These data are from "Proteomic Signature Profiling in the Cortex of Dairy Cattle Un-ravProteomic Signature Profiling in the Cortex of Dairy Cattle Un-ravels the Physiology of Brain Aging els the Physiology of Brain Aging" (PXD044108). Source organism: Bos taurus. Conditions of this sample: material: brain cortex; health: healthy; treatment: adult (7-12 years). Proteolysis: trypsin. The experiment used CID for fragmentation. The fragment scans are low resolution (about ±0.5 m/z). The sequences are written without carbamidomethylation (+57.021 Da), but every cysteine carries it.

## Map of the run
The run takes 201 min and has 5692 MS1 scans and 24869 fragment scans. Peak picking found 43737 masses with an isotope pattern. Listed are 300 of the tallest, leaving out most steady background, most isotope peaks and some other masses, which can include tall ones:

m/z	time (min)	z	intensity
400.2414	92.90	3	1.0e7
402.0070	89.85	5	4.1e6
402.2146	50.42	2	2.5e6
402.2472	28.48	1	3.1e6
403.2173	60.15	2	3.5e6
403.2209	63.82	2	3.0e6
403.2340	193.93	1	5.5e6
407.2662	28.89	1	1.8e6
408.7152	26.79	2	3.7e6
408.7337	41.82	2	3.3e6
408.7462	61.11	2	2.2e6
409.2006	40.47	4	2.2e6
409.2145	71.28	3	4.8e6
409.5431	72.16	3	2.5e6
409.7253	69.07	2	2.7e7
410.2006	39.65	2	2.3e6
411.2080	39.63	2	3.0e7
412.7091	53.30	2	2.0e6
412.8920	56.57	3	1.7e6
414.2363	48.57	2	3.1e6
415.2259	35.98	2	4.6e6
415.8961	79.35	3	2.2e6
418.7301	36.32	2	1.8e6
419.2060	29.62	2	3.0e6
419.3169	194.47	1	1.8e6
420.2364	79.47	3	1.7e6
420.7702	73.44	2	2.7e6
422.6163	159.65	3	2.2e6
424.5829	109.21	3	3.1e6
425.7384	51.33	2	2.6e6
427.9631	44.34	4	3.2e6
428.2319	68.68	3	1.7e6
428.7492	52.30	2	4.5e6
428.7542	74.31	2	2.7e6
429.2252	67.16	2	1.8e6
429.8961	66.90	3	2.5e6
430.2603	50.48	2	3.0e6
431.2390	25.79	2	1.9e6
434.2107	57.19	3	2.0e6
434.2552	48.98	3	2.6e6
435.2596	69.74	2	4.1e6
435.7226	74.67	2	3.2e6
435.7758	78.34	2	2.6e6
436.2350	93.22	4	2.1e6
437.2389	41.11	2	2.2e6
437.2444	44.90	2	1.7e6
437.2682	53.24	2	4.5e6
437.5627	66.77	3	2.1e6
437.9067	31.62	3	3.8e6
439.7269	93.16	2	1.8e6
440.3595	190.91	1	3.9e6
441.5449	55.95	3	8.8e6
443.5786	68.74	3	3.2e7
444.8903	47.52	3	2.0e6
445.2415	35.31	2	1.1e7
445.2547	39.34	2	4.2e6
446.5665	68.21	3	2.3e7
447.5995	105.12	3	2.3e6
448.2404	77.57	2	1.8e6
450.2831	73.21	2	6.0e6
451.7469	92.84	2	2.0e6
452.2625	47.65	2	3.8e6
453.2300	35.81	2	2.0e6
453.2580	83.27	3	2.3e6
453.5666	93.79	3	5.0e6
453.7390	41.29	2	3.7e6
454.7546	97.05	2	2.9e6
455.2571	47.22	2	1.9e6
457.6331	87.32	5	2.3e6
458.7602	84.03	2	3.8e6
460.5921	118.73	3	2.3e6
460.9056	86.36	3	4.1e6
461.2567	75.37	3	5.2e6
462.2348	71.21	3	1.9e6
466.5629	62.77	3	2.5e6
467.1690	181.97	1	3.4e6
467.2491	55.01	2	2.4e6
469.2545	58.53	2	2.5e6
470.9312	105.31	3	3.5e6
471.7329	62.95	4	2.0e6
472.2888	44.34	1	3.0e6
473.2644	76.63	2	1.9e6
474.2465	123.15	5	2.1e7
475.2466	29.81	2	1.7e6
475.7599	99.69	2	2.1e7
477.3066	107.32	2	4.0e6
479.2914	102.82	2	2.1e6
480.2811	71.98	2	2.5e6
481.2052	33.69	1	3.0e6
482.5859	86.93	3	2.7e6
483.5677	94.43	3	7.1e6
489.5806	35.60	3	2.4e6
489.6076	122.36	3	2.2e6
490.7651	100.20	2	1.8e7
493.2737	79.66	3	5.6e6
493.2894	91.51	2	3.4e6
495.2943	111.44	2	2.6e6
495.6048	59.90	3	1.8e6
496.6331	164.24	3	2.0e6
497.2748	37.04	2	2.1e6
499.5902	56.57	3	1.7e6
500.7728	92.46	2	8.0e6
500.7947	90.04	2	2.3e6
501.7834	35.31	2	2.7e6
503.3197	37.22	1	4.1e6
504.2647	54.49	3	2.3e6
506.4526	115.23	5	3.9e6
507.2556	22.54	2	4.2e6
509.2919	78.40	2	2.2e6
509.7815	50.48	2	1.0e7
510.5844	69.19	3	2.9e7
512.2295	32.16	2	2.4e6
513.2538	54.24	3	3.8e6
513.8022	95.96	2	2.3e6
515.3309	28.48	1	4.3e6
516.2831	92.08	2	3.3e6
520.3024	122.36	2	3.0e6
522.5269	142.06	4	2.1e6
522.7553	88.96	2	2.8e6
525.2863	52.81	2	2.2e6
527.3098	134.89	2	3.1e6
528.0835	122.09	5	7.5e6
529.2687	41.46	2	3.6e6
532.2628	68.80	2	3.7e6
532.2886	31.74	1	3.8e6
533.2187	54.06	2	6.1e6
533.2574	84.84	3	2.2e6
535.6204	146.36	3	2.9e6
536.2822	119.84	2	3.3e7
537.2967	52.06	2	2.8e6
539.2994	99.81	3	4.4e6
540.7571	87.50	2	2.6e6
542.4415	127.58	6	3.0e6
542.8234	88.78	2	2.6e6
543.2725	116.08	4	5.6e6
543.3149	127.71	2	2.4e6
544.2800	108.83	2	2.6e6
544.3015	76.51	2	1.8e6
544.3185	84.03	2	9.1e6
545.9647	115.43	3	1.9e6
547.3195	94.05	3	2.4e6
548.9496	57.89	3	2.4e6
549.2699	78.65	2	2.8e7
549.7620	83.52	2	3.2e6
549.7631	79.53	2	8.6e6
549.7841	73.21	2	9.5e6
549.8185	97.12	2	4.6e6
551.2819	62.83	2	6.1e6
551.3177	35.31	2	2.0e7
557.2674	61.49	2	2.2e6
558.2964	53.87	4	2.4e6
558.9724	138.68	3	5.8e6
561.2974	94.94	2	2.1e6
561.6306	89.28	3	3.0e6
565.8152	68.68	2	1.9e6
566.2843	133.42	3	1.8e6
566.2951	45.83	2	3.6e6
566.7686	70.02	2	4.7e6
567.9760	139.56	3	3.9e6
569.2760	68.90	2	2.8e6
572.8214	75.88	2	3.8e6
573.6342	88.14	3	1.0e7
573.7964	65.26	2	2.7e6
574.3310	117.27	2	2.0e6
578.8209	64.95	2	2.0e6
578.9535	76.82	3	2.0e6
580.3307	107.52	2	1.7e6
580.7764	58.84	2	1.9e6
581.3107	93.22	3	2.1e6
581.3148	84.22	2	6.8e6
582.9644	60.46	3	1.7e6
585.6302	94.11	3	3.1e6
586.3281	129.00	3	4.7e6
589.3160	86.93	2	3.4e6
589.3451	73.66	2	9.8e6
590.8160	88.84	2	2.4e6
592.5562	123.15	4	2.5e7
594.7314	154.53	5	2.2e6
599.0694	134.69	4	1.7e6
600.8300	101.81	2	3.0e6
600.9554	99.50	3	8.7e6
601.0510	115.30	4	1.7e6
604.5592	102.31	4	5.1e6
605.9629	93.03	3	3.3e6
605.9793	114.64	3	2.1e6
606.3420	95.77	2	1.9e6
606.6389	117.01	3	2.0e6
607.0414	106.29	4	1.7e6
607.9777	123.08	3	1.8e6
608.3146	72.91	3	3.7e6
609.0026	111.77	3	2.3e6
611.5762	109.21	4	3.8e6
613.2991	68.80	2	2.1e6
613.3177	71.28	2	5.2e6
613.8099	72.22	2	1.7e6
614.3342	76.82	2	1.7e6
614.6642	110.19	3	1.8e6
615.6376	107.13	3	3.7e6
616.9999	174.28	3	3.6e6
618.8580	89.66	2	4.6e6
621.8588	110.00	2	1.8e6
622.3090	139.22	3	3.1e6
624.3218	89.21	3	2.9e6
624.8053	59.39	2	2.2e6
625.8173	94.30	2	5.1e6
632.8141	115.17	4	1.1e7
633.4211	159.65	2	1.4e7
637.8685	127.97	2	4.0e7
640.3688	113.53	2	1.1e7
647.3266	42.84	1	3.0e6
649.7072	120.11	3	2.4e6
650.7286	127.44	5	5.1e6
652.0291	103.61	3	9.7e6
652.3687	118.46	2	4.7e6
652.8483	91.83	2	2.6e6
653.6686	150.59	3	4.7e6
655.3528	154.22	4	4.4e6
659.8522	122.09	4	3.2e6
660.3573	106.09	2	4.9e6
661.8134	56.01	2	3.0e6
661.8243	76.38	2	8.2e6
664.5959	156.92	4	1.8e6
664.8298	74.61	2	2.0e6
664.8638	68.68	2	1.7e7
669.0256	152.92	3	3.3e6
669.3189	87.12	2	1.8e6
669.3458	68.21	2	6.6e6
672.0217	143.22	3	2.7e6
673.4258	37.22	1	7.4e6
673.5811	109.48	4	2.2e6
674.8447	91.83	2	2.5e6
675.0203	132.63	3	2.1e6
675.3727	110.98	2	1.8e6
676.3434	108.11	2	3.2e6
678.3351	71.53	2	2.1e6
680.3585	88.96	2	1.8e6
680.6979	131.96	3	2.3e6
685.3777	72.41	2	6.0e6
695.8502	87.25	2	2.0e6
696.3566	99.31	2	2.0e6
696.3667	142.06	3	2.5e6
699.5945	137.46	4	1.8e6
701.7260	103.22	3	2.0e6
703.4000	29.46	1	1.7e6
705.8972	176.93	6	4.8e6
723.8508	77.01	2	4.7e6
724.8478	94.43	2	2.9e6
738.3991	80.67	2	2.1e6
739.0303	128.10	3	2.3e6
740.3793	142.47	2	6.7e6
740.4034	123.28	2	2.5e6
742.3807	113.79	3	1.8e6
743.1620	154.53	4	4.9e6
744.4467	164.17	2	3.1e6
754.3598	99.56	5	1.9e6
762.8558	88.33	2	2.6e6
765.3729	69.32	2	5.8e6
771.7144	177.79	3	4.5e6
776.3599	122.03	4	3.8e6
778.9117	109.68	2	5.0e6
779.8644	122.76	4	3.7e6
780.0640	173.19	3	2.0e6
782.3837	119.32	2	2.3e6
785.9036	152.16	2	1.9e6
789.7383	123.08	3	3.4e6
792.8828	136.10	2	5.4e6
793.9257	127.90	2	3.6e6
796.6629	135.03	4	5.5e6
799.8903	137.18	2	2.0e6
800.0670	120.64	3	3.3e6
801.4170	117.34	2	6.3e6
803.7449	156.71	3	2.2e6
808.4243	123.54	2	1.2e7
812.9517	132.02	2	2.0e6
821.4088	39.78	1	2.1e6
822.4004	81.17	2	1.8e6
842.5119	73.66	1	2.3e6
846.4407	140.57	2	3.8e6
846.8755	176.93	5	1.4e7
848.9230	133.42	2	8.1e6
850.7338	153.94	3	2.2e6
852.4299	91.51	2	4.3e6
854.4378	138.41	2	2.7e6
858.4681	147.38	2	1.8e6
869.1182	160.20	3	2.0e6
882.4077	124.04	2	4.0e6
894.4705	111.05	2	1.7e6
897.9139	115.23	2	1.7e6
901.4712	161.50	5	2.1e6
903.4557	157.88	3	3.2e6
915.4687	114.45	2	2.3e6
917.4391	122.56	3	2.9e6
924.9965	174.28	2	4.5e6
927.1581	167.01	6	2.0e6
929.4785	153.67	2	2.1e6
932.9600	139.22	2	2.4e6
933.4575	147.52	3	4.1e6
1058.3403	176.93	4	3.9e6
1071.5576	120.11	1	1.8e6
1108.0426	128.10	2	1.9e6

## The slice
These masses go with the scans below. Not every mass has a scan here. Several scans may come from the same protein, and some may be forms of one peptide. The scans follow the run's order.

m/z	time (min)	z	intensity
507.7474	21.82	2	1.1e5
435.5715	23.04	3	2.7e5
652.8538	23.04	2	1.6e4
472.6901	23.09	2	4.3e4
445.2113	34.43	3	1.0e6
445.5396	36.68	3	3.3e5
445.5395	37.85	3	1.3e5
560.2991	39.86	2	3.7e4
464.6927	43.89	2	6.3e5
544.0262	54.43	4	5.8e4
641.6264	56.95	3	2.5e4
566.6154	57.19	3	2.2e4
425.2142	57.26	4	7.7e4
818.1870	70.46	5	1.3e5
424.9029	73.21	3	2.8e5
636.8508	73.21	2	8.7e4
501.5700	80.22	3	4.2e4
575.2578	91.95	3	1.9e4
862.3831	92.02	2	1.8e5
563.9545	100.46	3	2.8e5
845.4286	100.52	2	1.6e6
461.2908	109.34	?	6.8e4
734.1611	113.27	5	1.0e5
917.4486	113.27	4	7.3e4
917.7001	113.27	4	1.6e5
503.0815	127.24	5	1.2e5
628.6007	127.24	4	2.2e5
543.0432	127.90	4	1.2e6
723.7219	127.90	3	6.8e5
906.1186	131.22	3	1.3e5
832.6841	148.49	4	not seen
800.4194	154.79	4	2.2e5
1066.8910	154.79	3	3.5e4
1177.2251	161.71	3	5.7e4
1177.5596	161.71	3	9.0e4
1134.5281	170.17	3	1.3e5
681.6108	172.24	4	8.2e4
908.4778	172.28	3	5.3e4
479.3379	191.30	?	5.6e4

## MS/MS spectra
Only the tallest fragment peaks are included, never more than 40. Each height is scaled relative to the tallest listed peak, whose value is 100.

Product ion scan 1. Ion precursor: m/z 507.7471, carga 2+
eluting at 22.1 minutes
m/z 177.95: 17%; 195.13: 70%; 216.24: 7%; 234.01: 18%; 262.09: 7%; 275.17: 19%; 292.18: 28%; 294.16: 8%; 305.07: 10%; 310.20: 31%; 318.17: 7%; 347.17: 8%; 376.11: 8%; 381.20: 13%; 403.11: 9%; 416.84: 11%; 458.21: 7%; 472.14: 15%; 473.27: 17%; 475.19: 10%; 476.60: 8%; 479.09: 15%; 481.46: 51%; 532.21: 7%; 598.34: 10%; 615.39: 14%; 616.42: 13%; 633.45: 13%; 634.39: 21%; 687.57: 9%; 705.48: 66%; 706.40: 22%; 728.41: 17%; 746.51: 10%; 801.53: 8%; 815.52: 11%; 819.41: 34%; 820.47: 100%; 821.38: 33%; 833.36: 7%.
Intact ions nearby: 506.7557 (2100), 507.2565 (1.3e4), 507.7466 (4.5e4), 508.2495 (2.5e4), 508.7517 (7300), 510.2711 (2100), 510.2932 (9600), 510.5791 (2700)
Candidate: GHDAQ[+0.9840]GTLSK
ID confidence: 95%
Lower-ranked matches: nothing close
Peak identities: y8 = 820.47, b2 = 195.13, y7 = 705.48, y8 iso1 = 821.38, b3 = 310.20, b3-18 = 292.18, y7 iso1 = 706.40, y6 = 634.39, b4 = 381.20, y3 = 347.17, y6^2 = 318.17, y2-18 = 216.24

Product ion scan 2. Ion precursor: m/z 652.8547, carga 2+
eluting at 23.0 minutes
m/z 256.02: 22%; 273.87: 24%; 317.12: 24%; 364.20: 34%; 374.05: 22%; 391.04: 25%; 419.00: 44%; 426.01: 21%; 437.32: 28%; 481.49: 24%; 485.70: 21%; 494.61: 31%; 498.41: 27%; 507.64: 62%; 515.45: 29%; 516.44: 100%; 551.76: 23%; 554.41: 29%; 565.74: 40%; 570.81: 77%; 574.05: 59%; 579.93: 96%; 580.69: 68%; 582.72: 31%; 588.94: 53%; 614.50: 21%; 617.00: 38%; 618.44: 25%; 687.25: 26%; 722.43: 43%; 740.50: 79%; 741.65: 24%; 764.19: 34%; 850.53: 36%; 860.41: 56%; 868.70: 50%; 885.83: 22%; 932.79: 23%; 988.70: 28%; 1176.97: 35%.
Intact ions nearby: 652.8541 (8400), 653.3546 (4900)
Candidate: ASDYKSAHKGLK
ID confidence: 99%
Lower-ranked matches: nothing close
Peak identities: y9^2 = 516.44, b11^2 = 579.93, y7 = 740.50, y10^2 = 574.05, b8 = 860.41, y8 = 868.70, y5 = 582.72, b9 = 988.70, b4 = 437.32, y3 = 317.12, y7 iso1 = 741.65, y8-18^2 = 426.01

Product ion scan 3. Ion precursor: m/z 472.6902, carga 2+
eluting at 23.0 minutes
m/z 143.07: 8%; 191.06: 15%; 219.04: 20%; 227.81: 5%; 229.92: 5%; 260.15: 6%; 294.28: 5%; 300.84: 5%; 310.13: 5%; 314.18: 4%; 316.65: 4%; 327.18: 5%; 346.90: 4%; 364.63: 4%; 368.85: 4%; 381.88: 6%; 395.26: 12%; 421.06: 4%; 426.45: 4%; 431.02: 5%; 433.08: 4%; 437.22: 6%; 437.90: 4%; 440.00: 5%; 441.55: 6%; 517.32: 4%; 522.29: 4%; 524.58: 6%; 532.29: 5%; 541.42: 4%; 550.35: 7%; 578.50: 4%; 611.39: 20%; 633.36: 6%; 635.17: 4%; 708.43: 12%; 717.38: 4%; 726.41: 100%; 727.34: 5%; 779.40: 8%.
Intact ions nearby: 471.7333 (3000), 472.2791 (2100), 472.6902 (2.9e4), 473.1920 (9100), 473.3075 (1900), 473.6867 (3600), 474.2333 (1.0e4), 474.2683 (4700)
Candidate: SMDSETKM[+15.9949]
ID confidence: 99%
Lower-ranked matches: nothing close
Peak identities: y6 = 726.41, b2 = 219.04, y5 = 611.39, a2 = 191.06, y6-18 = 708.43, y3 = 395.26, b7 = 779.40, b5 = 550.35, b6-18 = 633.36, y6 iso1 = 727.34, b5-18 = 532.29, y2 = 294.28, a5 = 522.29

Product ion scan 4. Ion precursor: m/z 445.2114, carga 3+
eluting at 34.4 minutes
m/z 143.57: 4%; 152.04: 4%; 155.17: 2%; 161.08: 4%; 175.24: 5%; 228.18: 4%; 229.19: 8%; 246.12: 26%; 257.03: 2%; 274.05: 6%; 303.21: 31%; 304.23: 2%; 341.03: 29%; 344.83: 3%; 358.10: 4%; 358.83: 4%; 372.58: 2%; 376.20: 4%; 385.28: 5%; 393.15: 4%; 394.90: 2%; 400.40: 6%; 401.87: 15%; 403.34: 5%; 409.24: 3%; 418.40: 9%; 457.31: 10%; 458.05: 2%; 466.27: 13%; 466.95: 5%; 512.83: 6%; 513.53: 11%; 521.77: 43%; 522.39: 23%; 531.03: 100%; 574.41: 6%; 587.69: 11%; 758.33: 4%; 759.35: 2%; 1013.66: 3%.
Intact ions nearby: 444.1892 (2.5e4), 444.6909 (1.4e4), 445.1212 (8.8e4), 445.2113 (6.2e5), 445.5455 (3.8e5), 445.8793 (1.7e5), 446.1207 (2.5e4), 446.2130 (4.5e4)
Candidate: CLEENNGVDKR
ID confidence: 70%
Lower-ranked matches: CIEENNGVDKR 30%
These differ only by I and L, which have the same mass.
Peak identities for the first candidate: y9^2 = 531.03, y9-18^2 = 521.77, y2 = 303.21, a2 = 246.12, y7^2 = 401.87, y8^2 = 466.27, y10^2 = 587.69, y8-18^2 = 457.31, y3 = 418.40, b2 = 274.05, y5 = 574.41, b3-18 = 385.28, y1 = 175.24, b3 = 403.34, b7^2 = 409.24, y6^2 = 344.83

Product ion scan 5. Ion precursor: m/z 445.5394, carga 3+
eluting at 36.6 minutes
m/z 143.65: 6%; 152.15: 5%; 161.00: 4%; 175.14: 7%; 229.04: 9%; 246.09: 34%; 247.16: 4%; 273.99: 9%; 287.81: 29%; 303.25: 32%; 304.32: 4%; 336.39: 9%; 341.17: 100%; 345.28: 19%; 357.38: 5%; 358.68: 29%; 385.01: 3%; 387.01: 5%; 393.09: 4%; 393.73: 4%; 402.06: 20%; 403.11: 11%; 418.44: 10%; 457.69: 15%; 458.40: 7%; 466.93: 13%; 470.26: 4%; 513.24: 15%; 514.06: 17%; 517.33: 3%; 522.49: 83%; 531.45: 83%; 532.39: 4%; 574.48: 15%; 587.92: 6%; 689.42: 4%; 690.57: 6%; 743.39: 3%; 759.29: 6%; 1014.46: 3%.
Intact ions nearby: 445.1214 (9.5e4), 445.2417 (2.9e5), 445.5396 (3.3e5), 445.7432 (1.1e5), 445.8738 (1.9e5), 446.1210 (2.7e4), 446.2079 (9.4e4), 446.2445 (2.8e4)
Candidate: CLEENN[+0.9840]GVDKR
ID confidence: 65%
Lower-ranked matches: CIEENN[+0.9840]GVDKR 35%
These differ only by I and L, which have the same mass.
Peak identities for the first candidate: y9-18^2 = 522.49, y9^2 = 531.45, a2 = 246.09, y2 = 303.25, y5^2 = 287.81, y7^2 = 402.06, y6^2 = 345.28, b4-18 = 514.06, y8-18^2 = 457.69, y5 = 574.48, y8^2 = 466.93, y3 = 418.44, b2 = 273.99, y6-18^2 = 336.39, y1 = 175.14, y10^2 = 587.92, y2^2 = 152.15, y6 = 689.42, b6-18 = 743.39, y4 = 517.33, b9-18 = 1014.46

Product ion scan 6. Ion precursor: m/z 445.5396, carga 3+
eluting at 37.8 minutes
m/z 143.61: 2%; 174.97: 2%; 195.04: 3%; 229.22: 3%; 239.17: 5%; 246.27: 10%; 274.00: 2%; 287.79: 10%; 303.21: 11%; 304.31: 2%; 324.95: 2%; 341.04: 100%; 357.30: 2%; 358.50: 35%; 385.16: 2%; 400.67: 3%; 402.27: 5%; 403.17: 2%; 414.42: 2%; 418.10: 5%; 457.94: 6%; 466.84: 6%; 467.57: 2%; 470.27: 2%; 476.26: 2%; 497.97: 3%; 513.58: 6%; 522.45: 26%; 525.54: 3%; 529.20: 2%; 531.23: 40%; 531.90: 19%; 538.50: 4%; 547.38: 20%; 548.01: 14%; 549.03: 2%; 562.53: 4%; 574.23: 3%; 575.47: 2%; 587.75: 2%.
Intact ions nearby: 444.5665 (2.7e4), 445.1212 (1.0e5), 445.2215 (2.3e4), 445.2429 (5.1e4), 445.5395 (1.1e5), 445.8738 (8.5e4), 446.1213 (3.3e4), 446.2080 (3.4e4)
Candidate: CIEENN[+0.9840]GVDKR
ID confidence: 70%
Lower-ranked matches: CLEEN[+0.9840]NGVDKR 20%; CIEEN[+0.9840]NGVDKR 10%
Peak identities for the first candidate: y9^2 = 531.23, y9-18^2 or y9-17^2 = 522.45, y2 = 303.21, y5^2 = 287.79, y8^2 = 466.84, y7^2 = 402.27, y3 = 418.10, y5 = 574.23, y1 = 174.97, y10^2 = 587.75, b2 = 274.00

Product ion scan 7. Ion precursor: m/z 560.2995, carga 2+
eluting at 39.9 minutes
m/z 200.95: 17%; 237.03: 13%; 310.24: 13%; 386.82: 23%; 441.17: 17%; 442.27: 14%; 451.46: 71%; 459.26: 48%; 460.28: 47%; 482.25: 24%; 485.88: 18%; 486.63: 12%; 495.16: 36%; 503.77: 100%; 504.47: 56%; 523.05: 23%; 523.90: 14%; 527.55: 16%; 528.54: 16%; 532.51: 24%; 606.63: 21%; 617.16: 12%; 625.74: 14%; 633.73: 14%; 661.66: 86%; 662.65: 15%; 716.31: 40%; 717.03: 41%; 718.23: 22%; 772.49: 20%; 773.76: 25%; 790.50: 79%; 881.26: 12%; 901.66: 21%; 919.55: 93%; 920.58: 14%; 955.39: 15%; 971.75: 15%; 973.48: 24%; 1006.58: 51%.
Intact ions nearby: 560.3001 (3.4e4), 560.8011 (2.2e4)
Candidate: ISEESDAKLK
ID confidence: 99%
Lower-ranked matches: nothing close
Peak identities: y9^2 = 503.77, y8 = 919.55, y6 = 661.66, y7 = 790.50, y9 = 1006.58, b4 or y4 = 459.26, b9 = 973.48, y7-18 = 772.49, b4-18 = 441.17, b2 = 200.95, y6 iso1 = 662.65, y8 iso1 = 920.58

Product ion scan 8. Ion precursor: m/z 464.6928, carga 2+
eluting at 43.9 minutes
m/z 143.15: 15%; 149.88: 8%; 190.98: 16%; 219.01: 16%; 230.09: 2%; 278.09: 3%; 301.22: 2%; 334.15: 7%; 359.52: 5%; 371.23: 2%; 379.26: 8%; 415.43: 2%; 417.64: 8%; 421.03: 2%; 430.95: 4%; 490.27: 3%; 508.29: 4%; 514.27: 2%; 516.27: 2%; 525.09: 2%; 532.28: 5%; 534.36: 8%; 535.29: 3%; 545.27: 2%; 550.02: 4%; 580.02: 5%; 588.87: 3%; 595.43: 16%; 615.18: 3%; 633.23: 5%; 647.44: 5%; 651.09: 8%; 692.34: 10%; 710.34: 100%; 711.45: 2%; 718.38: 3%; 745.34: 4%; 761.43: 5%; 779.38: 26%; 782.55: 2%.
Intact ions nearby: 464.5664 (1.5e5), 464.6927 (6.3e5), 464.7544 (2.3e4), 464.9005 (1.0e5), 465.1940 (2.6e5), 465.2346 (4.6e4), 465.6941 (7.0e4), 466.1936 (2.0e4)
Against scan 3, the neutral mass is about 15.99 Da lighter. Shared peaks include scan 3's b2 and b7. Shifted by that mass: that scan's y2 to 278.09, y3 to 379.26, y5 to 595.43, y6 to 710.34.
Candidate: SMDSETKM
ID confidence: 99%
Lower-ranked matches: nothing close
Peak identities: y6 = 710.34, b7 = 779.38, y5 = 595.43, a2 = 190.98, b2 = 219.01, y6-18 = 692.34, b6 = 651.09, y3 = 379.26, b3 = 334.15, b5-18 = 532.28, b6-18 = 633.23, b7-18 = 761.43, y4 = 508.29, y2 = 278.09, y4-18 = 490.27, b4 = 421.03, y6 iso1 = 711.45

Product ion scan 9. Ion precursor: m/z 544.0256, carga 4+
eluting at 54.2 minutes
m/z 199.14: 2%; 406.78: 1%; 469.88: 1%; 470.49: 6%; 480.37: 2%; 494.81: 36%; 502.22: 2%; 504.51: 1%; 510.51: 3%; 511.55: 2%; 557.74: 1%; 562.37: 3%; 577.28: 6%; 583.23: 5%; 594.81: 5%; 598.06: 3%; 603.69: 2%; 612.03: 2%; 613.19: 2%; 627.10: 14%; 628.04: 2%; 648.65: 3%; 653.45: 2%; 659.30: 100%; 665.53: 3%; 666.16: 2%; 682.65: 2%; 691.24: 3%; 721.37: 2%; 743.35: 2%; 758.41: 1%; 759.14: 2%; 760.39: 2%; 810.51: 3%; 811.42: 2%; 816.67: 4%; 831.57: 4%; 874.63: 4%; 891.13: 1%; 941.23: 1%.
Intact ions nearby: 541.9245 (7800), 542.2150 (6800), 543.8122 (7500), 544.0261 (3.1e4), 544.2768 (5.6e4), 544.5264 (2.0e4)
Candidate: TPPPSQGKGAEGQKPGFGYGGR
ID confidence: 90%
Lower-ranked matches: nothing close
Peak identities: y20^3 = 659.30, y12^2 = 627.10, y8 = 810.51, y11^2 = 562.37, b7 = 665.53, y14^2 = 691.24, b5 = 480.37, y8 iso1 = 811.42

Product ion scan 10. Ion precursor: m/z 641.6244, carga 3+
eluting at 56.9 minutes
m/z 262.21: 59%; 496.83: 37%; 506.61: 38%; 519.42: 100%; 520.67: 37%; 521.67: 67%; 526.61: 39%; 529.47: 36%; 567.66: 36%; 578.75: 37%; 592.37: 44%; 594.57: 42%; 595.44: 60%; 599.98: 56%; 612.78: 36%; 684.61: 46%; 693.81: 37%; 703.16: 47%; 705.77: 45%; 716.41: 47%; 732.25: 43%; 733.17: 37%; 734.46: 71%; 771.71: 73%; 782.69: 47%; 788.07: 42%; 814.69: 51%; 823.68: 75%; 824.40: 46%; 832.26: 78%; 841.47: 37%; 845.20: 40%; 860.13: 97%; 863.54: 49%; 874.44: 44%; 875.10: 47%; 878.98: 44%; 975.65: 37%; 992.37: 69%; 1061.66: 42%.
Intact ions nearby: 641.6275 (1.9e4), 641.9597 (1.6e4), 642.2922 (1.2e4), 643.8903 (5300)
Candidate: MKPAMETAAEENTEQSR
ID confidence: 99%
Lower-ranked matches: nothing close
Peak identities: y4 = 519.42, y15^2 = 832.26, y6 = 734.46, y8 = 992.37, b11^2 = 595.44, y2 = 262.21, y7 = 863.54, b16^2 = 875.10, b13^2 = 703.16, y8^2 = 496.83, y10^2 = 567.66

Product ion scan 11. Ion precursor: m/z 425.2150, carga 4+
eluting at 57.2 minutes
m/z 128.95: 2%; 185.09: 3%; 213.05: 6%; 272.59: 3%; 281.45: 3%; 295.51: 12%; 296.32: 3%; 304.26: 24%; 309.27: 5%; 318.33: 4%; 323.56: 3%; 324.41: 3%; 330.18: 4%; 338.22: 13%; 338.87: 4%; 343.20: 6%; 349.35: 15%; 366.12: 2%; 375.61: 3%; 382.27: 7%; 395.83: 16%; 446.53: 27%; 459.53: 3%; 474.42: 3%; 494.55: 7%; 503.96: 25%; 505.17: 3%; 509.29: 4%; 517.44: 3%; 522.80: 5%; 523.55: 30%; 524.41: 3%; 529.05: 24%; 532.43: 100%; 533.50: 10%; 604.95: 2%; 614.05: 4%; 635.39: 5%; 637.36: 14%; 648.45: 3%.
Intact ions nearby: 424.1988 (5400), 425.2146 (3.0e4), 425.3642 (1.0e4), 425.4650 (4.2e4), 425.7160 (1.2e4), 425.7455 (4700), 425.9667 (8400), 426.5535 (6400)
Candidate: IKETYGDTDAICRR
ID confidence: 99%
Lower-ranked matches: nothing close
Peak identities: y9^2 = 532.43, y7^2 = 446.53, y8^2 = 503.96, y13^3 = 529.05, y5^2 = 338.22, a3 = 343.20, b5 = 635.39

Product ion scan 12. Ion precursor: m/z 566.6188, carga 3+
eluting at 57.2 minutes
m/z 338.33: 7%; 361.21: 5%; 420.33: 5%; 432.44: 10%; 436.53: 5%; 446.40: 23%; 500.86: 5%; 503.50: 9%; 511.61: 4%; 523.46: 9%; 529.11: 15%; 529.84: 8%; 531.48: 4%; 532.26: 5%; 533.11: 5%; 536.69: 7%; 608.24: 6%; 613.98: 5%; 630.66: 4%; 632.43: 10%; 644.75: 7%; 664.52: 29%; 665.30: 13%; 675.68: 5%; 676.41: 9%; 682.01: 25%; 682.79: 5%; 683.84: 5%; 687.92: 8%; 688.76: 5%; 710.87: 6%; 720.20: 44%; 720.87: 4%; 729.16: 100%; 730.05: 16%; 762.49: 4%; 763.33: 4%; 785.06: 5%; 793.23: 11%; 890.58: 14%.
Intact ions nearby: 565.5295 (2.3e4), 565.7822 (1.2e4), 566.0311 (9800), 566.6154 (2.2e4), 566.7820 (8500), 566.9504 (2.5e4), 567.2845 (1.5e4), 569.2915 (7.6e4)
The same neutral mass as scan 11, at another charge and at about the same time. Recurring here: scan 11's y7^2, y9^2 and y13^3.
Candidate: IKETYGDTDAICRR
ID confidence: 90%
Lower-ranked matches: nothing close
Peak identities: y12^2 = 729.16, y12-18^2 or y12-17^2 = 720.20, y11^2 = 664.52, y7^2 = 446.40, y13^3 = 529.11, y13^2 = 793.23, b9-18^2 or y8^2 = 503.50, y9^2 = 532.26, y10^2 = 613.98, b13^2 = 762.49

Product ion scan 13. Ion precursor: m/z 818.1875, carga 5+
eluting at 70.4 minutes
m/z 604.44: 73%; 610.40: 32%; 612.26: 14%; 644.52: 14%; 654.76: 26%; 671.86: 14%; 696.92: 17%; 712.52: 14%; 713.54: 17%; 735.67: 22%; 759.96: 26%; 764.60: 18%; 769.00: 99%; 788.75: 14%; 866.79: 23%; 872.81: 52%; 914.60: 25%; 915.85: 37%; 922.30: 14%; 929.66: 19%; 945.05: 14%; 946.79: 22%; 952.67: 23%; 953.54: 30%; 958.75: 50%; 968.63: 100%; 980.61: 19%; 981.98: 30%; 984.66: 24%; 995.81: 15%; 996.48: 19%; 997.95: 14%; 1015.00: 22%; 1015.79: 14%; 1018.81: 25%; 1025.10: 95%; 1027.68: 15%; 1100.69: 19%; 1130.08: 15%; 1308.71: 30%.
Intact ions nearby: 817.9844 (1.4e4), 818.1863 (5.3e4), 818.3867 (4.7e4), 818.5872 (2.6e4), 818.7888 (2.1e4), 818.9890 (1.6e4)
Candidate: no confident match

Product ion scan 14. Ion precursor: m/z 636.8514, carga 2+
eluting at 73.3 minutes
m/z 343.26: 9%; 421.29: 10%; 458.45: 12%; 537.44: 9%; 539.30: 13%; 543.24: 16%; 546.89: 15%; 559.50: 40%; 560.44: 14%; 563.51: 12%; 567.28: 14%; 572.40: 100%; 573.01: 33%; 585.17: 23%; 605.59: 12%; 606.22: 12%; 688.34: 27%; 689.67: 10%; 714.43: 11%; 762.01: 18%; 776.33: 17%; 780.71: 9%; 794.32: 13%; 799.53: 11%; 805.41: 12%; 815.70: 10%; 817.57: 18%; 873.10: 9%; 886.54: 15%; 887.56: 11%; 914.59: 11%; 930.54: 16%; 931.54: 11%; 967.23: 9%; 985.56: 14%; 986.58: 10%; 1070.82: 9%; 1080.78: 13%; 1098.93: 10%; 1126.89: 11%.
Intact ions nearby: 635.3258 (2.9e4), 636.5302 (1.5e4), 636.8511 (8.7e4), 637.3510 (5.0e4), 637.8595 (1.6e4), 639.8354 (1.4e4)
Candidate: EGRLEETVALR
ID confidence: 99%
Lower-ranked matches: nothing close
Peak identities: y10^2 = 572.40, y5 = 559.50, y6 = 688.34, b5 = 585.17, y7 = 817.57, y8 = 930.54, y5 iso1 = 560.44, b9 = 985.56, b5-18 = 567.28, y4 = 458.45, y7-18 = 799.53, y8 iso1 = 931.54, b6 = 714.43, b8 = 914.59, b9 iso1 = 986.58, b3 = 343.26

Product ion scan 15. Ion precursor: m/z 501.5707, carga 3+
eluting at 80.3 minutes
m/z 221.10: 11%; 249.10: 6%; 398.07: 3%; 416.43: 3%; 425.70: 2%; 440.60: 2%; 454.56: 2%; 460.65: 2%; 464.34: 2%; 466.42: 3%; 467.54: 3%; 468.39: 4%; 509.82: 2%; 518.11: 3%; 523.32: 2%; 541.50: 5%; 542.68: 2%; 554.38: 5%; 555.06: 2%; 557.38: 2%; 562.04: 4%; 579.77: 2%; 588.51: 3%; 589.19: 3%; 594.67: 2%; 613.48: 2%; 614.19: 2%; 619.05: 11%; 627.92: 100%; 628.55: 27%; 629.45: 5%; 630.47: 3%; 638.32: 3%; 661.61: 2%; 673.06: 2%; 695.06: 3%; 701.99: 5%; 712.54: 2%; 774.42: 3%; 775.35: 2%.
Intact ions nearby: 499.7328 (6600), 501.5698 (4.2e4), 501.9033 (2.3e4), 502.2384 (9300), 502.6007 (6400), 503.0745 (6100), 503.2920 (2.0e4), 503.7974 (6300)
Candidate: TFFDGPEKNYER
ID confidence: 90%
Lower-ranked matches: nothing close
Peak identities: y10^2 = 627.92, a2 = 221.10, y10-18^2 = 619.05, b2 = 249.10, y9^2 = 554.38, y7^2 = 468.39

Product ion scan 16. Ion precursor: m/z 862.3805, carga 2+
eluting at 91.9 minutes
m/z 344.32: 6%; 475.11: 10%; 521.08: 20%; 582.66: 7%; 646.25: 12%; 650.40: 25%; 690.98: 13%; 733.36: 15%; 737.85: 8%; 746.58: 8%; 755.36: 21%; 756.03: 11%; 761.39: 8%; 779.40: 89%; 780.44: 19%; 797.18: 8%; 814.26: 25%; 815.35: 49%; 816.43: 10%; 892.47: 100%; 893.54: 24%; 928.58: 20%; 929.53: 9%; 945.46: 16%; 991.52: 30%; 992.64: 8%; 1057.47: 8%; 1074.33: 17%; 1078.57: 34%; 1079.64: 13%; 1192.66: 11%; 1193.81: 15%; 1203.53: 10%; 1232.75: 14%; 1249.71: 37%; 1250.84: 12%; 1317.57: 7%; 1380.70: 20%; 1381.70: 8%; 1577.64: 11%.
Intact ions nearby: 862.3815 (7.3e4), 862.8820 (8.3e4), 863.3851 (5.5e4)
Candidate: DVEMGNSVIEENEMK
ID confidence: 99%
Lower-ranked matches: nothing close
Peak identities: y7 = 892.47, y6 = 779.40, b8-17 = 815.35, y11 = 1249.71, y9 = 1078.57, y8 = 991.52, y5 = 650.40, y7 iso1 = 893.54, y13^2 = 755.36, y12 = 1380.70, y6 iso1 = 780.44, b9 = 945.46, b7 = 733.36, y9 iso1 = 1079.64, y12^2 = 690.98, y11 iso1 = 1250.84, b6 = 646.25, b14 = 1577.64, y10 = 1192.66, b8-17 iso1 = 816.43, b4 = 475.11, b11 = 1203.53, y8 iso1 = 992.64, y12 iso1 = 1381.70, b10-17 = 1057.47, y13-18^2 = 746.58, y6-18 = 761.39, b12 = 1317.57, b3 = 344.32

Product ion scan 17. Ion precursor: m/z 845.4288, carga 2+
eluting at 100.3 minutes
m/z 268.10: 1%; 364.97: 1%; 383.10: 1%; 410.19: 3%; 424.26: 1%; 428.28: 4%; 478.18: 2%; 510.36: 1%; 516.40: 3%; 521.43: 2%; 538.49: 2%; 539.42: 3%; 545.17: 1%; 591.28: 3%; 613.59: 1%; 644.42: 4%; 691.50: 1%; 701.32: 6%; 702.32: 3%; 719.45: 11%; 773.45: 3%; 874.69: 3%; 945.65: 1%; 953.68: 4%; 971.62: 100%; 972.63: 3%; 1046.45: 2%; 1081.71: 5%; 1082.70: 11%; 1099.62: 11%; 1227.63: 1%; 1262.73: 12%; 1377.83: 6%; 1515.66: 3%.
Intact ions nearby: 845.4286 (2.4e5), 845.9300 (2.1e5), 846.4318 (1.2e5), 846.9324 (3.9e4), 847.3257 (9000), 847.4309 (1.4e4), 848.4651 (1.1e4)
Candidate: IGAADYQPTEQDILR
ID confidence: 99%
Lower-ranked matches: nothing close
Peak identities: y8 = 971.62, y10 = 1262.73, y9 = 1099.62, y9-17 = 1082.70, b7 = 719.45, y11 = 1377.83, b7-18 = 701.32, y9-18 = 1081.71, y5 = 644.42, b5 = 428.28, y8-18 = 953.68, b5-18 = 410.19, b6 = 591.28, y8 iso1 = 972.63, y6 = 773.45, y7 = 874.69, y4 = 516.40, b14 = 1515.66, b10 = 1046.45

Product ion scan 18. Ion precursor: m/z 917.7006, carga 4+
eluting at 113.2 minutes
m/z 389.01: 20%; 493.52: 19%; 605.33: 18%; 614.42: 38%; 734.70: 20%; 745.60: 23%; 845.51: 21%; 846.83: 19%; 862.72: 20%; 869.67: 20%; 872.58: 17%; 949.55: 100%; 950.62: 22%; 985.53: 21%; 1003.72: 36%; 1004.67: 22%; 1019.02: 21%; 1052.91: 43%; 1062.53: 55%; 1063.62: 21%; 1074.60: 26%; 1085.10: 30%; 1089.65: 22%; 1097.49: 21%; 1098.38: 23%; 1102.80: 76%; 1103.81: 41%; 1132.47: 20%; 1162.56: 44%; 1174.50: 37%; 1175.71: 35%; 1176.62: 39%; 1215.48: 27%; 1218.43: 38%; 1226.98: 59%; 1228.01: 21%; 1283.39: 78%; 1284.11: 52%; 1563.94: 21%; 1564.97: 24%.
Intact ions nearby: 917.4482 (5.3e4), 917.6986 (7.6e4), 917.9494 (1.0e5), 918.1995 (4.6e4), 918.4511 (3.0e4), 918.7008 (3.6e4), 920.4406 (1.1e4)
Candidate: NRDVEMGNSVIEENEMKKPYQLISQESEIEK isolated at M+1
ID confidence: 60%
Lower-ranked matches: NRDVEMGNSVIEEN[+0.9840]EMKKPYQLISQESEIEK 20%; NRDVEMGNSVIEENEMKKPYQ[+0.9840]LISQESEIEK 5%; something else 15%
Peak identities for the first candidate: y8 = 949.55, y21^2 = 1283.39, b10 = 1102.80, y20^2 = 1226.98, y9 = 1062.53, y19^2 = 1162.56, b18^2 = 1052.91, b10 iso1 = 1103.81, b5 = 614.42, b30^3 = 1174.50, b9 = 1003.72, b11 = 1215.48, a10 = 1074.60, y13 iso1 = 1564.97, b6 = 745.60, b9 iso1 = 1004.67, y8 iso1 = 950.62, y13 = 1563.94, b9-18 = 985.53, y18^2 = 1097.49, y9 iso1 = 1063.62, y7-17 = 845.51, b19^3 or y6 = 734.70, y7 = 862.72, y14^2 = 846.83, y5 = 605.33

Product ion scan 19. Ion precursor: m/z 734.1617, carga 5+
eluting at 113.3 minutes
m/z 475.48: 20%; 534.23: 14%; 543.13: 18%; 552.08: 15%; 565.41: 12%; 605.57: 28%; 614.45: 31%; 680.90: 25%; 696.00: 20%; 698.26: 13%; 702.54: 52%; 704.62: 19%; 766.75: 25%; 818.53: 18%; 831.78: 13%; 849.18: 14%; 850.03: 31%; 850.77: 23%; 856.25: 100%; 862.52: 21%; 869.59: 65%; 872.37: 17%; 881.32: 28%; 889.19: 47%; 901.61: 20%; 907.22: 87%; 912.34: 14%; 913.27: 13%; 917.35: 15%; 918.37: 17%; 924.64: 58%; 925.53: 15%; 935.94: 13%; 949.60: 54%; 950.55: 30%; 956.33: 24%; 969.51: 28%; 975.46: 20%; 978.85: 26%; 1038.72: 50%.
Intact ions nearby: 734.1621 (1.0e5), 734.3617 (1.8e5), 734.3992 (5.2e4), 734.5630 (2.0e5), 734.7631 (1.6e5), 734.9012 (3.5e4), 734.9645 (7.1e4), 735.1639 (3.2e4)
Candidate: NRDVEMGNSVIEENEMKKPYQLISQESEIEK
ID confidence: 90%
Lower-ranked matches: nothing close
Peak identities: y21^3 = 856.25, b23^3 = 907.22, b16^2 = 924.64, y8 = 949.60, y22^3 = 889.19, b15-18^2 or y21-18^3 = 850.03, b5 = 614.45, y8 iso1 = 950.55, y5 = 605.57, y7 = 862.52, y8^2 = 475.48, y20^3 = 818.53, b10^2 = 552.08, b21^3 = 831.78

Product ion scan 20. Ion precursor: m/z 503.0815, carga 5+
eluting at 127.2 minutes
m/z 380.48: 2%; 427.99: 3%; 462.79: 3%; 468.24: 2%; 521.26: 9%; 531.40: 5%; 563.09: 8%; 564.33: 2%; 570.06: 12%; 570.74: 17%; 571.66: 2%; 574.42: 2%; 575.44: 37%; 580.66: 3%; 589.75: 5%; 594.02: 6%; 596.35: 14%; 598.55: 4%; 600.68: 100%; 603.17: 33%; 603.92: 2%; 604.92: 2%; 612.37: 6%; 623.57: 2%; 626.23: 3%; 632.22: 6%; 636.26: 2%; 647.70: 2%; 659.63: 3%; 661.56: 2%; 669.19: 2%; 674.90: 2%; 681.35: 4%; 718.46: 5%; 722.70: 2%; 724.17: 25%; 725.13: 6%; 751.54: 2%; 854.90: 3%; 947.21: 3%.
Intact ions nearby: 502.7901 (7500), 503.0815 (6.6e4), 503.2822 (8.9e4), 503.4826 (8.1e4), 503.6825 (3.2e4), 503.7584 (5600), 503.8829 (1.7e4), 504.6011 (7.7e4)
Candidate: ITKFENAFLSHVISQHQALLSK
ID confidence: 99%
Lower-ranked matches: nothing close
Peak identities: y13^2 or y19^3 = 724.17, y15^3 = 570.06, y14^3 = 521.26, y10^2 = 563.09, y11^2 = 612.37, y5 = 531.40, y17^2 = 947.21

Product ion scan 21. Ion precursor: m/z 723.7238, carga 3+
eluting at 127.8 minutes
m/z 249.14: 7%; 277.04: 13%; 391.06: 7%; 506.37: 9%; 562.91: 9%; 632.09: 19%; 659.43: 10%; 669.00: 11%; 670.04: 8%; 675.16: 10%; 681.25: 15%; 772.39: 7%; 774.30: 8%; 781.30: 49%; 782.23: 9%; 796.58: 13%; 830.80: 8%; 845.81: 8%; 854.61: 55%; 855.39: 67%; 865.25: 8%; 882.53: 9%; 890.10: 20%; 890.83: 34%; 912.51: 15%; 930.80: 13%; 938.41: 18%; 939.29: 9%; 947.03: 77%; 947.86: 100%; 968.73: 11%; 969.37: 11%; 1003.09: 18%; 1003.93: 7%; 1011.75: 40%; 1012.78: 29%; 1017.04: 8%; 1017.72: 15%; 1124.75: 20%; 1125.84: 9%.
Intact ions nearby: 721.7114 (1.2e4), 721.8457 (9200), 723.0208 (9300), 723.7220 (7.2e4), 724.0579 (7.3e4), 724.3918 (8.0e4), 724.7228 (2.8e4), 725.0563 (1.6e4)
Candidate: FENAFLSHVISQHQALLSK
ID confidence: 99%
Lower-ranked matches: nothing close
Peak identities: y17^2 = 947.03, b15^2 = 855.39, y15^2 = 854.61, y14^2 = 781.30, y18^2 or y9 = 1011.75, y10 = 1124.75, y16^2 = 890.10, y17^3 = 632.09, y12^2 = 681.25, y7 = 796.58, b2 = 277.04, b17^2 = 968.73, y18^3 or b18^3 = 675.16, y6 = 659.43, y9^2 = 506.37, y10 iso1 = 1125.84, y10^2 = 562.91, a2 = 249.14, b3 = 391.06

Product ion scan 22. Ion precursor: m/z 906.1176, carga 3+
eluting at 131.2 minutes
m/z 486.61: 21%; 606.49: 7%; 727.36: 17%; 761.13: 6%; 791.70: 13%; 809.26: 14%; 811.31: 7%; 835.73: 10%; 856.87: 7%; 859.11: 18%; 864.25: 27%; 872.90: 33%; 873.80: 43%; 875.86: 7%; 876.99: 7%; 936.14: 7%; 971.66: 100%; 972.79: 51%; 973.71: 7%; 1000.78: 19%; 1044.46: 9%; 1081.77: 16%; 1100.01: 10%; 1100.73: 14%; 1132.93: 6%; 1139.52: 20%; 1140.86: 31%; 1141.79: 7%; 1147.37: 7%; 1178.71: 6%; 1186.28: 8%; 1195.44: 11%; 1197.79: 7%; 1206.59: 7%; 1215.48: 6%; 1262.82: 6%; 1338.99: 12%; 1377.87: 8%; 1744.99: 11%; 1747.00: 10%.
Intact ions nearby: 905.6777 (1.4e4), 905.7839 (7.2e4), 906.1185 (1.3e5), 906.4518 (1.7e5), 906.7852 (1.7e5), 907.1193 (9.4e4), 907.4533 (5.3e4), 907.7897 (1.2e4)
Candidate: YYLDSLDRIGAADYQPTEQDILR isolated at M+1
ID confidence: 80%
Lower-ranked matches: something else 20%
Peak identities: y8 = 971.66, y8 iso1 = 972.79, b15^2 = 872.90, b15-18^2 = 864.25, y8^2 = 486.61, b13^2 or a6 = 727.36, b14^2 = 809.26, b19^2 = 1100.73, b12 = 1338.99, y21^2 = 1195.44, b15 = 1744.99, y21-18^2 = 1186.28, y11 = 1377.87, b10-18 = 1178.71, y10 = 1262.82

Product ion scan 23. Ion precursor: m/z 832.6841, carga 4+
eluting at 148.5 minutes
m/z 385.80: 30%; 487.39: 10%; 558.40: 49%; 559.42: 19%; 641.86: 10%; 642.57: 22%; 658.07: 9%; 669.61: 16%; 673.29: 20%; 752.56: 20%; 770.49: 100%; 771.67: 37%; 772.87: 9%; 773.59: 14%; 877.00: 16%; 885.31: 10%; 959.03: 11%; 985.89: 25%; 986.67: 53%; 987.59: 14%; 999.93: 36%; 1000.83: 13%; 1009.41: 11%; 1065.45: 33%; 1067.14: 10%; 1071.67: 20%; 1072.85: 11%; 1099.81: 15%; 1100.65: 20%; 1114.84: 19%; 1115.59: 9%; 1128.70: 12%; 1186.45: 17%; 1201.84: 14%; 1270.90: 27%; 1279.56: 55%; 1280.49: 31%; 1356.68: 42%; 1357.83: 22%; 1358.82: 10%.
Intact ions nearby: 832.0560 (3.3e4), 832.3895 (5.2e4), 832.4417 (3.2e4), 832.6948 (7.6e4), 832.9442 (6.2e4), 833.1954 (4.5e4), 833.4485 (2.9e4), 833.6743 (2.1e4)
Candidate: N[+0.9840]RPTSITWDGLDPGKLYTLVLTDPDAPSRK
ID confidence: 30%
Lower-ranked matches: something else 70%
Peak identities: y7 = 770.49, y23^2 = 1279.56, y9 = 986.67, y5 = 558.40, y7 iso1 = 771.67, b19^2 = 1065.45, a6 = 642.57, y7-18 = 752.56, y6 or b18^3 = 673.29, y5 iso1 = 559.42, y22^2 = 1186.45, b16^2 = 877.00, y10 = 1099.81, y9 iso1 = 987.59, y21^2 = 1128.70, b18^2 = 1009.41, y4 = 487.39, y18^3 = 658.07

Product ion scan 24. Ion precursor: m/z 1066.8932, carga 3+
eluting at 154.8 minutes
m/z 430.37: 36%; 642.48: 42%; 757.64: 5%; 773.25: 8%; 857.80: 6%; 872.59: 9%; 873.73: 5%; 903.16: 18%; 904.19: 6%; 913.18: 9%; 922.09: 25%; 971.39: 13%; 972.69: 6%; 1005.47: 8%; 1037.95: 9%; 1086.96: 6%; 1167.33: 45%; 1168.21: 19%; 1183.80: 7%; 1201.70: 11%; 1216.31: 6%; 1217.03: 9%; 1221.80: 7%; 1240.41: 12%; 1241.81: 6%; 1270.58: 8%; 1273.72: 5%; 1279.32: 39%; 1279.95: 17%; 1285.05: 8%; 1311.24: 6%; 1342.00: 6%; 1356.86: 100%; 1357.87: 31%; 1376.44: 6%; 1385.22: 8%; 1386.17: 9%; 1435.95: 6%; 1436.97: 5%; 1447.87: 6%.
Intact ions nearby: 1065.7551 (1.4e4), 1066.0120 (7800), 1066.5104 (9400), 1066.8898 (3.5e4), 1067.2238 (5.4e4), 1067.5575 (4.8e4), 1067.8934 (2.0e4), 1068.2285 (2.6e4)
Candidate: NRPTSITWDGLDPGKLYTLVLTDPDAPSR
ID confidence: 90%
Lower-ranked matches: nothing close
Peak identities: b12 = 1356.86, y6 = 642.48, b23^2 = 1279.32, y4 = 430.37, b12 iso1 = 1357.87, y17^2 = 922.09, y17-18^2 = 913.18, b25^2 = 1385.22, y11 = 1183.80, b22^2 = 1221.80, b25-18^2 = 1376.44, b13-18 = 1435.95, b11 = 1241.81, y13 = 1447.87, y7 = 757.64, b13-18 iso1 = 1436.97

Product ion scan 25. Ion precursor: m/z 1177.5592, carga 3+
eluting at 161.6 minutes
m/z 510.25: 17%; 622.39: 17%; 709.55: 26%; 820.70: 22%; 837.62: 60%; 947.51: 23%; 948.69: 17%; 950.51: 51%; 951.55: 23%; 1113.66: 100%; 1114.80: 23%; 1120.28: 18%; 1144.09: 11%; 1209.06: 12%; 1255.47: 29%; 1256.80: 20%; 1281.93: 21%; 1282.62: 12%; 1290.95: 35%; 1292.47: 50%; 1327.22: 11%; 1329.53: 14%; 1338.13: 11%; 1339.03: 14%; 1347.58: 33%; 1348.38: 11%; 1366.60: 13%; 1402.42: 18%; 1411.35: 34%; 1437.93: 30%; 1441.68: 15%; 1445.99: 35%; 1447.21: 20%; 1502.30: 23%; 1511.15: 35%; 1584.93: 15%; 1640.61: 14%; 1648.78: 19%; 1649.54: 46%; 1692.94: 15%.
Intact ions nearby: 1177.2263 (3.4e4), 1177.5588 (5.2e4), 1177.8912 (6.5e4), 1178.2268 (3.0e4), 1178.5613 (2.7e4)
Candidate: KSPLTICFPEYTGSN[+0.9840]TYEDAAAYIQAQFESK
ID confidence: 75%
Lower-ranked matches: KSPLTICFPEYTGSNTYEDAAAYIQAQFESK isolated at M+1 10%; something else 15%
Either deamidation, or the instrument picked a heavier isotope.
Peak identities for the first candidate: y9 = 1113.66, y7 = 837.62, y8 = 950.51, y23^2 = 1292.47, b29^2 = 1649.54, b23^2 = 1290.95, y25^2 = 1445.99, b27^2 = 1511.15, b24^2 = 1347.58, b12 = 1437.93, y11 = 1255.47, y6 = 709.55, y8 iso1 = 951.55, b8 = 947.51, y9 iso1 = 1114.80, b27-18^2 = 1502.30, y4 = 510.25, b6-18 = 622.39, b8 iso1 = 948.69, b28^2 = 1584.93, y13 = 1441.68, b30^2 or y30-18^2 = 1692.94, b24-18^2 or b24-17^2 = 1339.03, y24^2 = 1366.60

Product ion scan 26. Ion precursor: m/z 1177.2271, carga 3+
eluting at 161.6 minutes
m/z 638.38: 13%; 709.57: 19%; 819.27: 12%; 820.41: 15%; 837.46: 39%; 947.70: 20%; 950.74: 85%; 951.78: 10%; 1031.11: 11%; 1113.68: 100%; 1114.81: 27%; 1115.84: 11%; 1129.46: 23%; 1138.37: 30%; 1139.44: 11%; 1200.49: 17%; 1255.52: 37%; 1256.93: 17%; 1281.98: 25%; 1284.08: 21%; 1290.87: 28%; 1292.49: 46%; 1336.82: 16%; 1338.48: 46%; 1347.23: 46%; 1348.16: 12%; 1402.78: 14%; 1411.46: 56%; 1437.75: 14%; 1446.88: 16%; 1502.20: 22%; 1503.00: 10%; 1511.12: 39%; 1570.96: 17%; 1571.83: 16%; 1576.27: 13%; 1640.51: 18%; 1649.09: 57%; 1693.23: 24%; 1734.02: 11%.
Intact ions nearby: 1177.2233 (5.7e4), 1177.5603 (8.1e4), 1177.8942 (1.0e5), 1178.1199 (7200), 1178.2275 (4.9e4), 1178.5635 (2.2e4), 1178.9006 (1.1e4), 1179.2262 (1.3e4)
Candidate: KSPLTICFPEYTGSNTYEDAAAYIQAQFESK
ID confidence: 90%
Lower-ranked matches: nothing close
Peak identities: y9 = 1113.68, y8 = 950.74, b29^2 = 1649.09, b25^2 = 1411.46, b24^2 = 1347.23, b24-18^2 = 1338.48, y23^2 = 1292.49, y7 = 837.46, b27^2 = 1511.12, y11 = 1255.52, b20^2 = 1138.37, b23^2 = 1290.87, y9 iso1 = 1114.81, b23-18^2 = 1281.98, b20-18^2 = 1129.46, b8 = 947.70, y6 = 709.57, b22-18^2 = 1200.49, y14 = 1570.96, b26^2 = 1446.88, y14 iso1 = 1571.83, b11 = 1336.82, b12 or b26-18^2 = 1437.75, y5 = 638.38, y15 = 1734.02, y8 iso1 = 951.78

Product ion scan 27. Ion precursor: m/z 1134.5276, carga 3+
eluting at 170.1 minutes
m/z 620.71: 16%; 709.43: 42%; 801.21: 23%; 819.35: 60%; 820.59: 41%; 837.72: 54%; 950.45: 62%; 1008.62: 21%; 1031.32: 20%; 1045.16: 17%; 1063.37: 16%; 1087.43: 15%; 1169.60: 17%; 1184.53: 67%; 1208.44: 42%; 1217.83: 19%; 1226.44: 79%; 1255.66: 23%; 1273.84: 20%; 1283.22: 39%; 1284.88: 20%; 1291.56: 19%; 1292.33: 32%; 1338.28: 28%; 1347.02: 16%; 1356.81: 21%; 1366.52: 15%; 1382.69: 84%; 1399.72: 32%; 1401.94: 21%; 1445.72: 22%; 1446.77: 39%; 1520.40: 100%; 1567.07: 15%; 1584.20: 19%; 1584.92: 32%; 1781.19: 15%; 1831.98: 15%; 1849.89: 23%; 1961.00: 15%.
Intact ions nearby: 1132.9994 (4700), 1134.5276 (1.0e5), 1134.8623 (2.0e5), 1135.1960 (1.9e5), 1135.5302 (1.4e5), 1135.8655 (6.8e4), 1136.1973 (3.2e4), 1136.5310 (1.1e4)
Compared with scan 26, this peptide measures about 128.10 Da lighter. Shared peaks include scan 26's y6, y7, y8, y11 and y23^2. Moved by the same mass, divided by the ion's charge: that scan's b8 to 819.35 (b7 here), b11 to 1208.44 (b10 here), b23^2 to 1226.44 (b22^2 here), b24^2 to 1283.22 (b23^2 here), b25^2 to 1347.02 (b24^2 here).
Candidate: SPLTICFPEYTGSNTYEDAAAYIQAQFESK
ID confidence: 90%
Lower-ranked matches: nothing close
Peak identities: b27^2 = 1520.40, b25^2 = 1382.69, b22^2 = 1226.44, y10 = 1184.53, y8 = 950.45, b7 = 819.35, y7 = 837.72, y6 = 709.43, b10 = 1208.44, b26^2 = 1446.77, b23^2 = 1283.22, y23^2 = 1292.33, b28^2 = 1584.92, b24-18^2 = 1338.28, b7-18 = 801.21, y11 = 1255.66, y25^2 = 1445.72, y24-18^2 = 1356.81, b22-18^2 = 1217.83, b11-18 = 1291.56, b24^2 = 1347.02, b12 = 1366.52, b17 = 1961.00, b16 = 1831.98

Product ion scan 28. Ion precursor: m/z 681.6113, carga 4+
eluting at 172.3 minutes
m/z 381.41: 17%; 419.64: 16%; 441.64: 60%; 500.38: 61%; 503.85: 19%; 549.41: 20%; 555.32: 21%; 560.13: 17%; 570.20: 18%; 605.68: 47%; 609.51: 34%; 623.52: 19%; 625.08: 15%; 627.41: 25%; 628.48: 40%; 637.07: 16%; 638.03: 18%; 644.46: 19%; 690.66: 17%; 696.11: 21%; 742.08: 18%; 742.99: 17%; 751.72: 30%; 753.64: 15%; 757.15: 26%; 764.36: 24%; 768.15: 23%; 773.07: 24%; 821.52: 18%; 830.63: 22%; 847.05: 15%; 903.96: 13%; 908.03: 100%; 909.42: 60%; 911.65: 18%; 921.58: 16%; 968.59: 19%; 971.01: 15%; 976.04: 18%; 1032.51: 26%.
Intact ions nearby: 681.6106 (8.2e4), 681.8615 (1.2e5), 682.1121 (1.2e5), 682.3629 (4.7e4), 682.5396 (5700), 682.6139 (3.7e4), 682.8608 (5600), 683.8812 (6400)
Candidate: DSTIEHLLPLFLAQLKDECPEVR
ID confidence: 90%
Lower-ranked matches: nothing close
Peak identities: y15^2 = 908.03, y4 = 500.38, b8 = 909.42, y15^3 = 605.68, y8 = 1032.51, b9^2 = 503.85, b12^2 = 690.66, b11-18^2 = 625.08

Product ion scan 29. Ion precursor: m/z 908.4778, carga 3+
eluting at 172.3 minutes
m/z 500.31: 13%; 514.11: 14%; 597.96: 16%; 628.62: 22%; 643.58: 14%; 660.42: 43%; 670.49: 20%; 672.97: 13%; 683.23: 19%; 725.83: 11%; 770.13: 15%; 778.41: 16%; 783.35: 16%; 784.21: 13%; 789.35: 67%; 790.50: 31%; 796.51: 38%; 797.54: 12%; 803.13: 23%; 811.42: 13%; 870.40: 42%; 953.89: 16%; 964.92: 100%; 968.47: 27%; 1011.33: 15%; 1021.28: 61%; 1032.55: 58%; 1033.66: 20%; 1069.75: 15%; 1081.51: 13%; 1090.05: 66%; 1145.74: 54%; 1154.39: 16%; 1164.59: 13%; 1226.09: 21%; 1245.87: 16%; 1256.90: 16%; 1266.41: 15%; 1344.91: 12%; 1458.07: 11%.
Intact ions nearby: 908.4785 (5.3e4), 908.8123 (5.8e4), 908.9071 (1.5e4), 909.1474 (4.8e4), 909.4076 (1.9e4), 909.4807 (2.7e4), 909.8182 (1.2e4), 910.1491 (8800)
Candidate: DSTIEHLLPLFLAQLKDECPEVR
ID confidence: 99%
Lower-ranked matches: nothing close
Peak identities: y16^2 = 964.92, y6 = 789.35, y18^2 = 1090.05, y17^2 = 1021.28, y8 = 1032.55, y9 = 1145.74, y5 = 660.42, y22^3 = 870.40, b7 = 796.51, y6 iso1 = 790.50, b17^2 = 968.47, y13^2 = 803.13, b21^2 = 1226.09, y8 iso1 = 1033.66, b6 = 683.23, b7-18 = 778.41, y19^2 = 1154.39, y19^3 = 770.13, b22-18^2 = 1266.41, y16^3 = 643.58, y11^2 = 672.97, y4 = 500.31, b7 iso1 = 797.54, y11 = 1344.91, y12 = 1458.07, b13^2 = 725.83

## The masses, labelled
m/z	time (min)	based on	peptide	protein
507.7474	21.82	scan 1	GHDAQ[+0.9840]GTLSK	MBP
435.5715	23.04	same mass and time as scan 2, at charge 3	ASDYKSAHKGLK	MBP
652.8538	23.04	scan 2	ASDYKSAHKGLK	MBP
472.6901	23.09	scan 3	SMDSETKM[+15.9949]	SLC1A3
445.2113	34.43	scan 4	CLEENNGVDKR (I or L uncertain)	SLC1A3 (or a close relative)
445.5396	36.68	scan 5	CLEENN[+0.9840]GVDKR (I or L uncertain)	SLC1A3 (or a close relative)
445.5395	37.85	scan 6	CIEENN[+0.9840]GVDKR (site uncertain)	SLC1A3 (or a close relative)
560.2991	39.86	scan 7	ISEESDAKLK	ATP5F1A
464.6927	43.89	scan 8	SMDSETKM	SLC1A3
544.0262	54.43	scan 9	TPPPSQGKGAEGQKPGFGYGGR	a variant or close relative of MBP
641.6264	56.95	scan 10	MKPAMETAAEENTEQSR	GPM6B
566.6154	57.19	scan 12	IKETYGDTDAICRR	ATP2B2
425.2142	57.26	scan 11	IKETYGDTDAICRR	ATP2B2
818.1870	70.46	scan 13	unassigned	-
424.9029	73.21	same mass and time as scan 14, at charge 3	EGRLEETVALR	PPP3CA
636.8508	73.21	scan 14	EGRLEETVALR	PPP3CA
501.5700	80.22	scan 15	TFFDGPEKNYER	NDUFB5
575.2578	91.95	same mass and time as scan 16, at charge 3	DVEMGNSVIEENEMK	SLC1A3
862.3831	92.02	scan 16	DVEMGNSVIEENEMK	SLC1A3
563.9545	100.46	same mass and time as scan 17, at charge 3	IGAADYQPTEQDILR	GNAO1
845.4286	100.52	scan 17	IGAADYQPTEQDILR	GNAO1
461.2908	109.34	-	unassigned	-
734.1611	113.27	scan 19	NRDVEMGNSVIEENEMKKPYQLISQESEIEK	SLC1A3
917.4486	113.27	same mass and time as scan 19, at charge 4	NRDVEMGNSVIEENEMKKPYQLISQESEIEK	SLC1A3
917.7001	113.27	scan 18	NRDVEMGNSVIEENEMKKPYQLISQESEIEK isolated at M+1 (modification uncertain)	SLC1A3
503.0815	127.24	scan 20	ITKFENAFLSHVISQHQALLSK	ATP5F1A
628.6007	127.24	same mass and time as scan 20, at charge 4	ITKFENAFLSHVISQHQALLSK	ATP5F1A
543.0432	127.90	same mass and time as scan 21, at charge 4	FENAFLSHVISQHQALLSK	ATP5F1A
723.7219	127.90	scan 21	FENAFLSHVISQHQALLSK	ATP5F1A
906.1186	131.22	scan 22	YYLDSLDRIGAADYQPTEQDILR isolated at M+1 (uncertain)	GNAO1, if the peptide is right
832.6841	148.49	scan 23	N[+0.9840]RPTSITWDGLDPGKLYTLVLTDPDAPSRK (only a guess)	PEBP1, if the peptide is right
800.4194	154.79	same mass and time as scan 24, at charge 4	NRPTSITWDGLDPGKLYTLVLTDPDAPSR	PEBP1
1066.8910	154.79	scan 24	NRPTSITWDGLDPGKLYTLVLTDPDAPSR	PEBP1
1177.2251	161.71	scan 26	KSPLTICFPEYTGSNTYEDAAAYIQAQFESK	GNAO1
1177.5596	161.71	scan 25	KSPLTICFPEYTGSN[+0.9840]TYEDAAAYIQAQFESK (uncertain)	GNAO1
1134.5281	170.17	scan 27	SPLTICFPEYTGSNTYEDAAAYIQAQFESK	GNAO1
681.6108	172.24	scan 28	DSTIEHLLPLFLAQLKDECPEVR	PPP2R1A
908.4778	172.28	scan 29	DSTIEHLLPLFLAQLKDECPEVR	PPP2R1A
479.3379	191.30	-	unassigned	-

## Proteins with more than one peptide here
- Scans 1, 2 and 9: 3 peptides of Myelin basic protein (MBP, P02687) or of its close relatives.
- Scans 3, 4, 5, 6, 8, 16, 18 and 19: 5 peptides of Excitatory amino acid transporter 1 (SLC1A3, P46411). These scans cover residues 375-385 and 504-542 of its 542 residues. 2 of the peptides could also come from a close relative.
- Scans 7, 20 and 21: 3 peptides of ATP synthase F(1) complex subunit alpha, mitochondrial (ATP5F1A, P19483). These scans cover residues 504-525 and 532-541 of its 553 residues.
- Scans 17, 25, 26 and 27: 3 peptides of Guanine nucleotide-binding protein G(o) subunit alpha (GNAO1, P08239). These scans cover residues 163-177 and 281-311 of its 354 residues. Scan 22 may belong here too.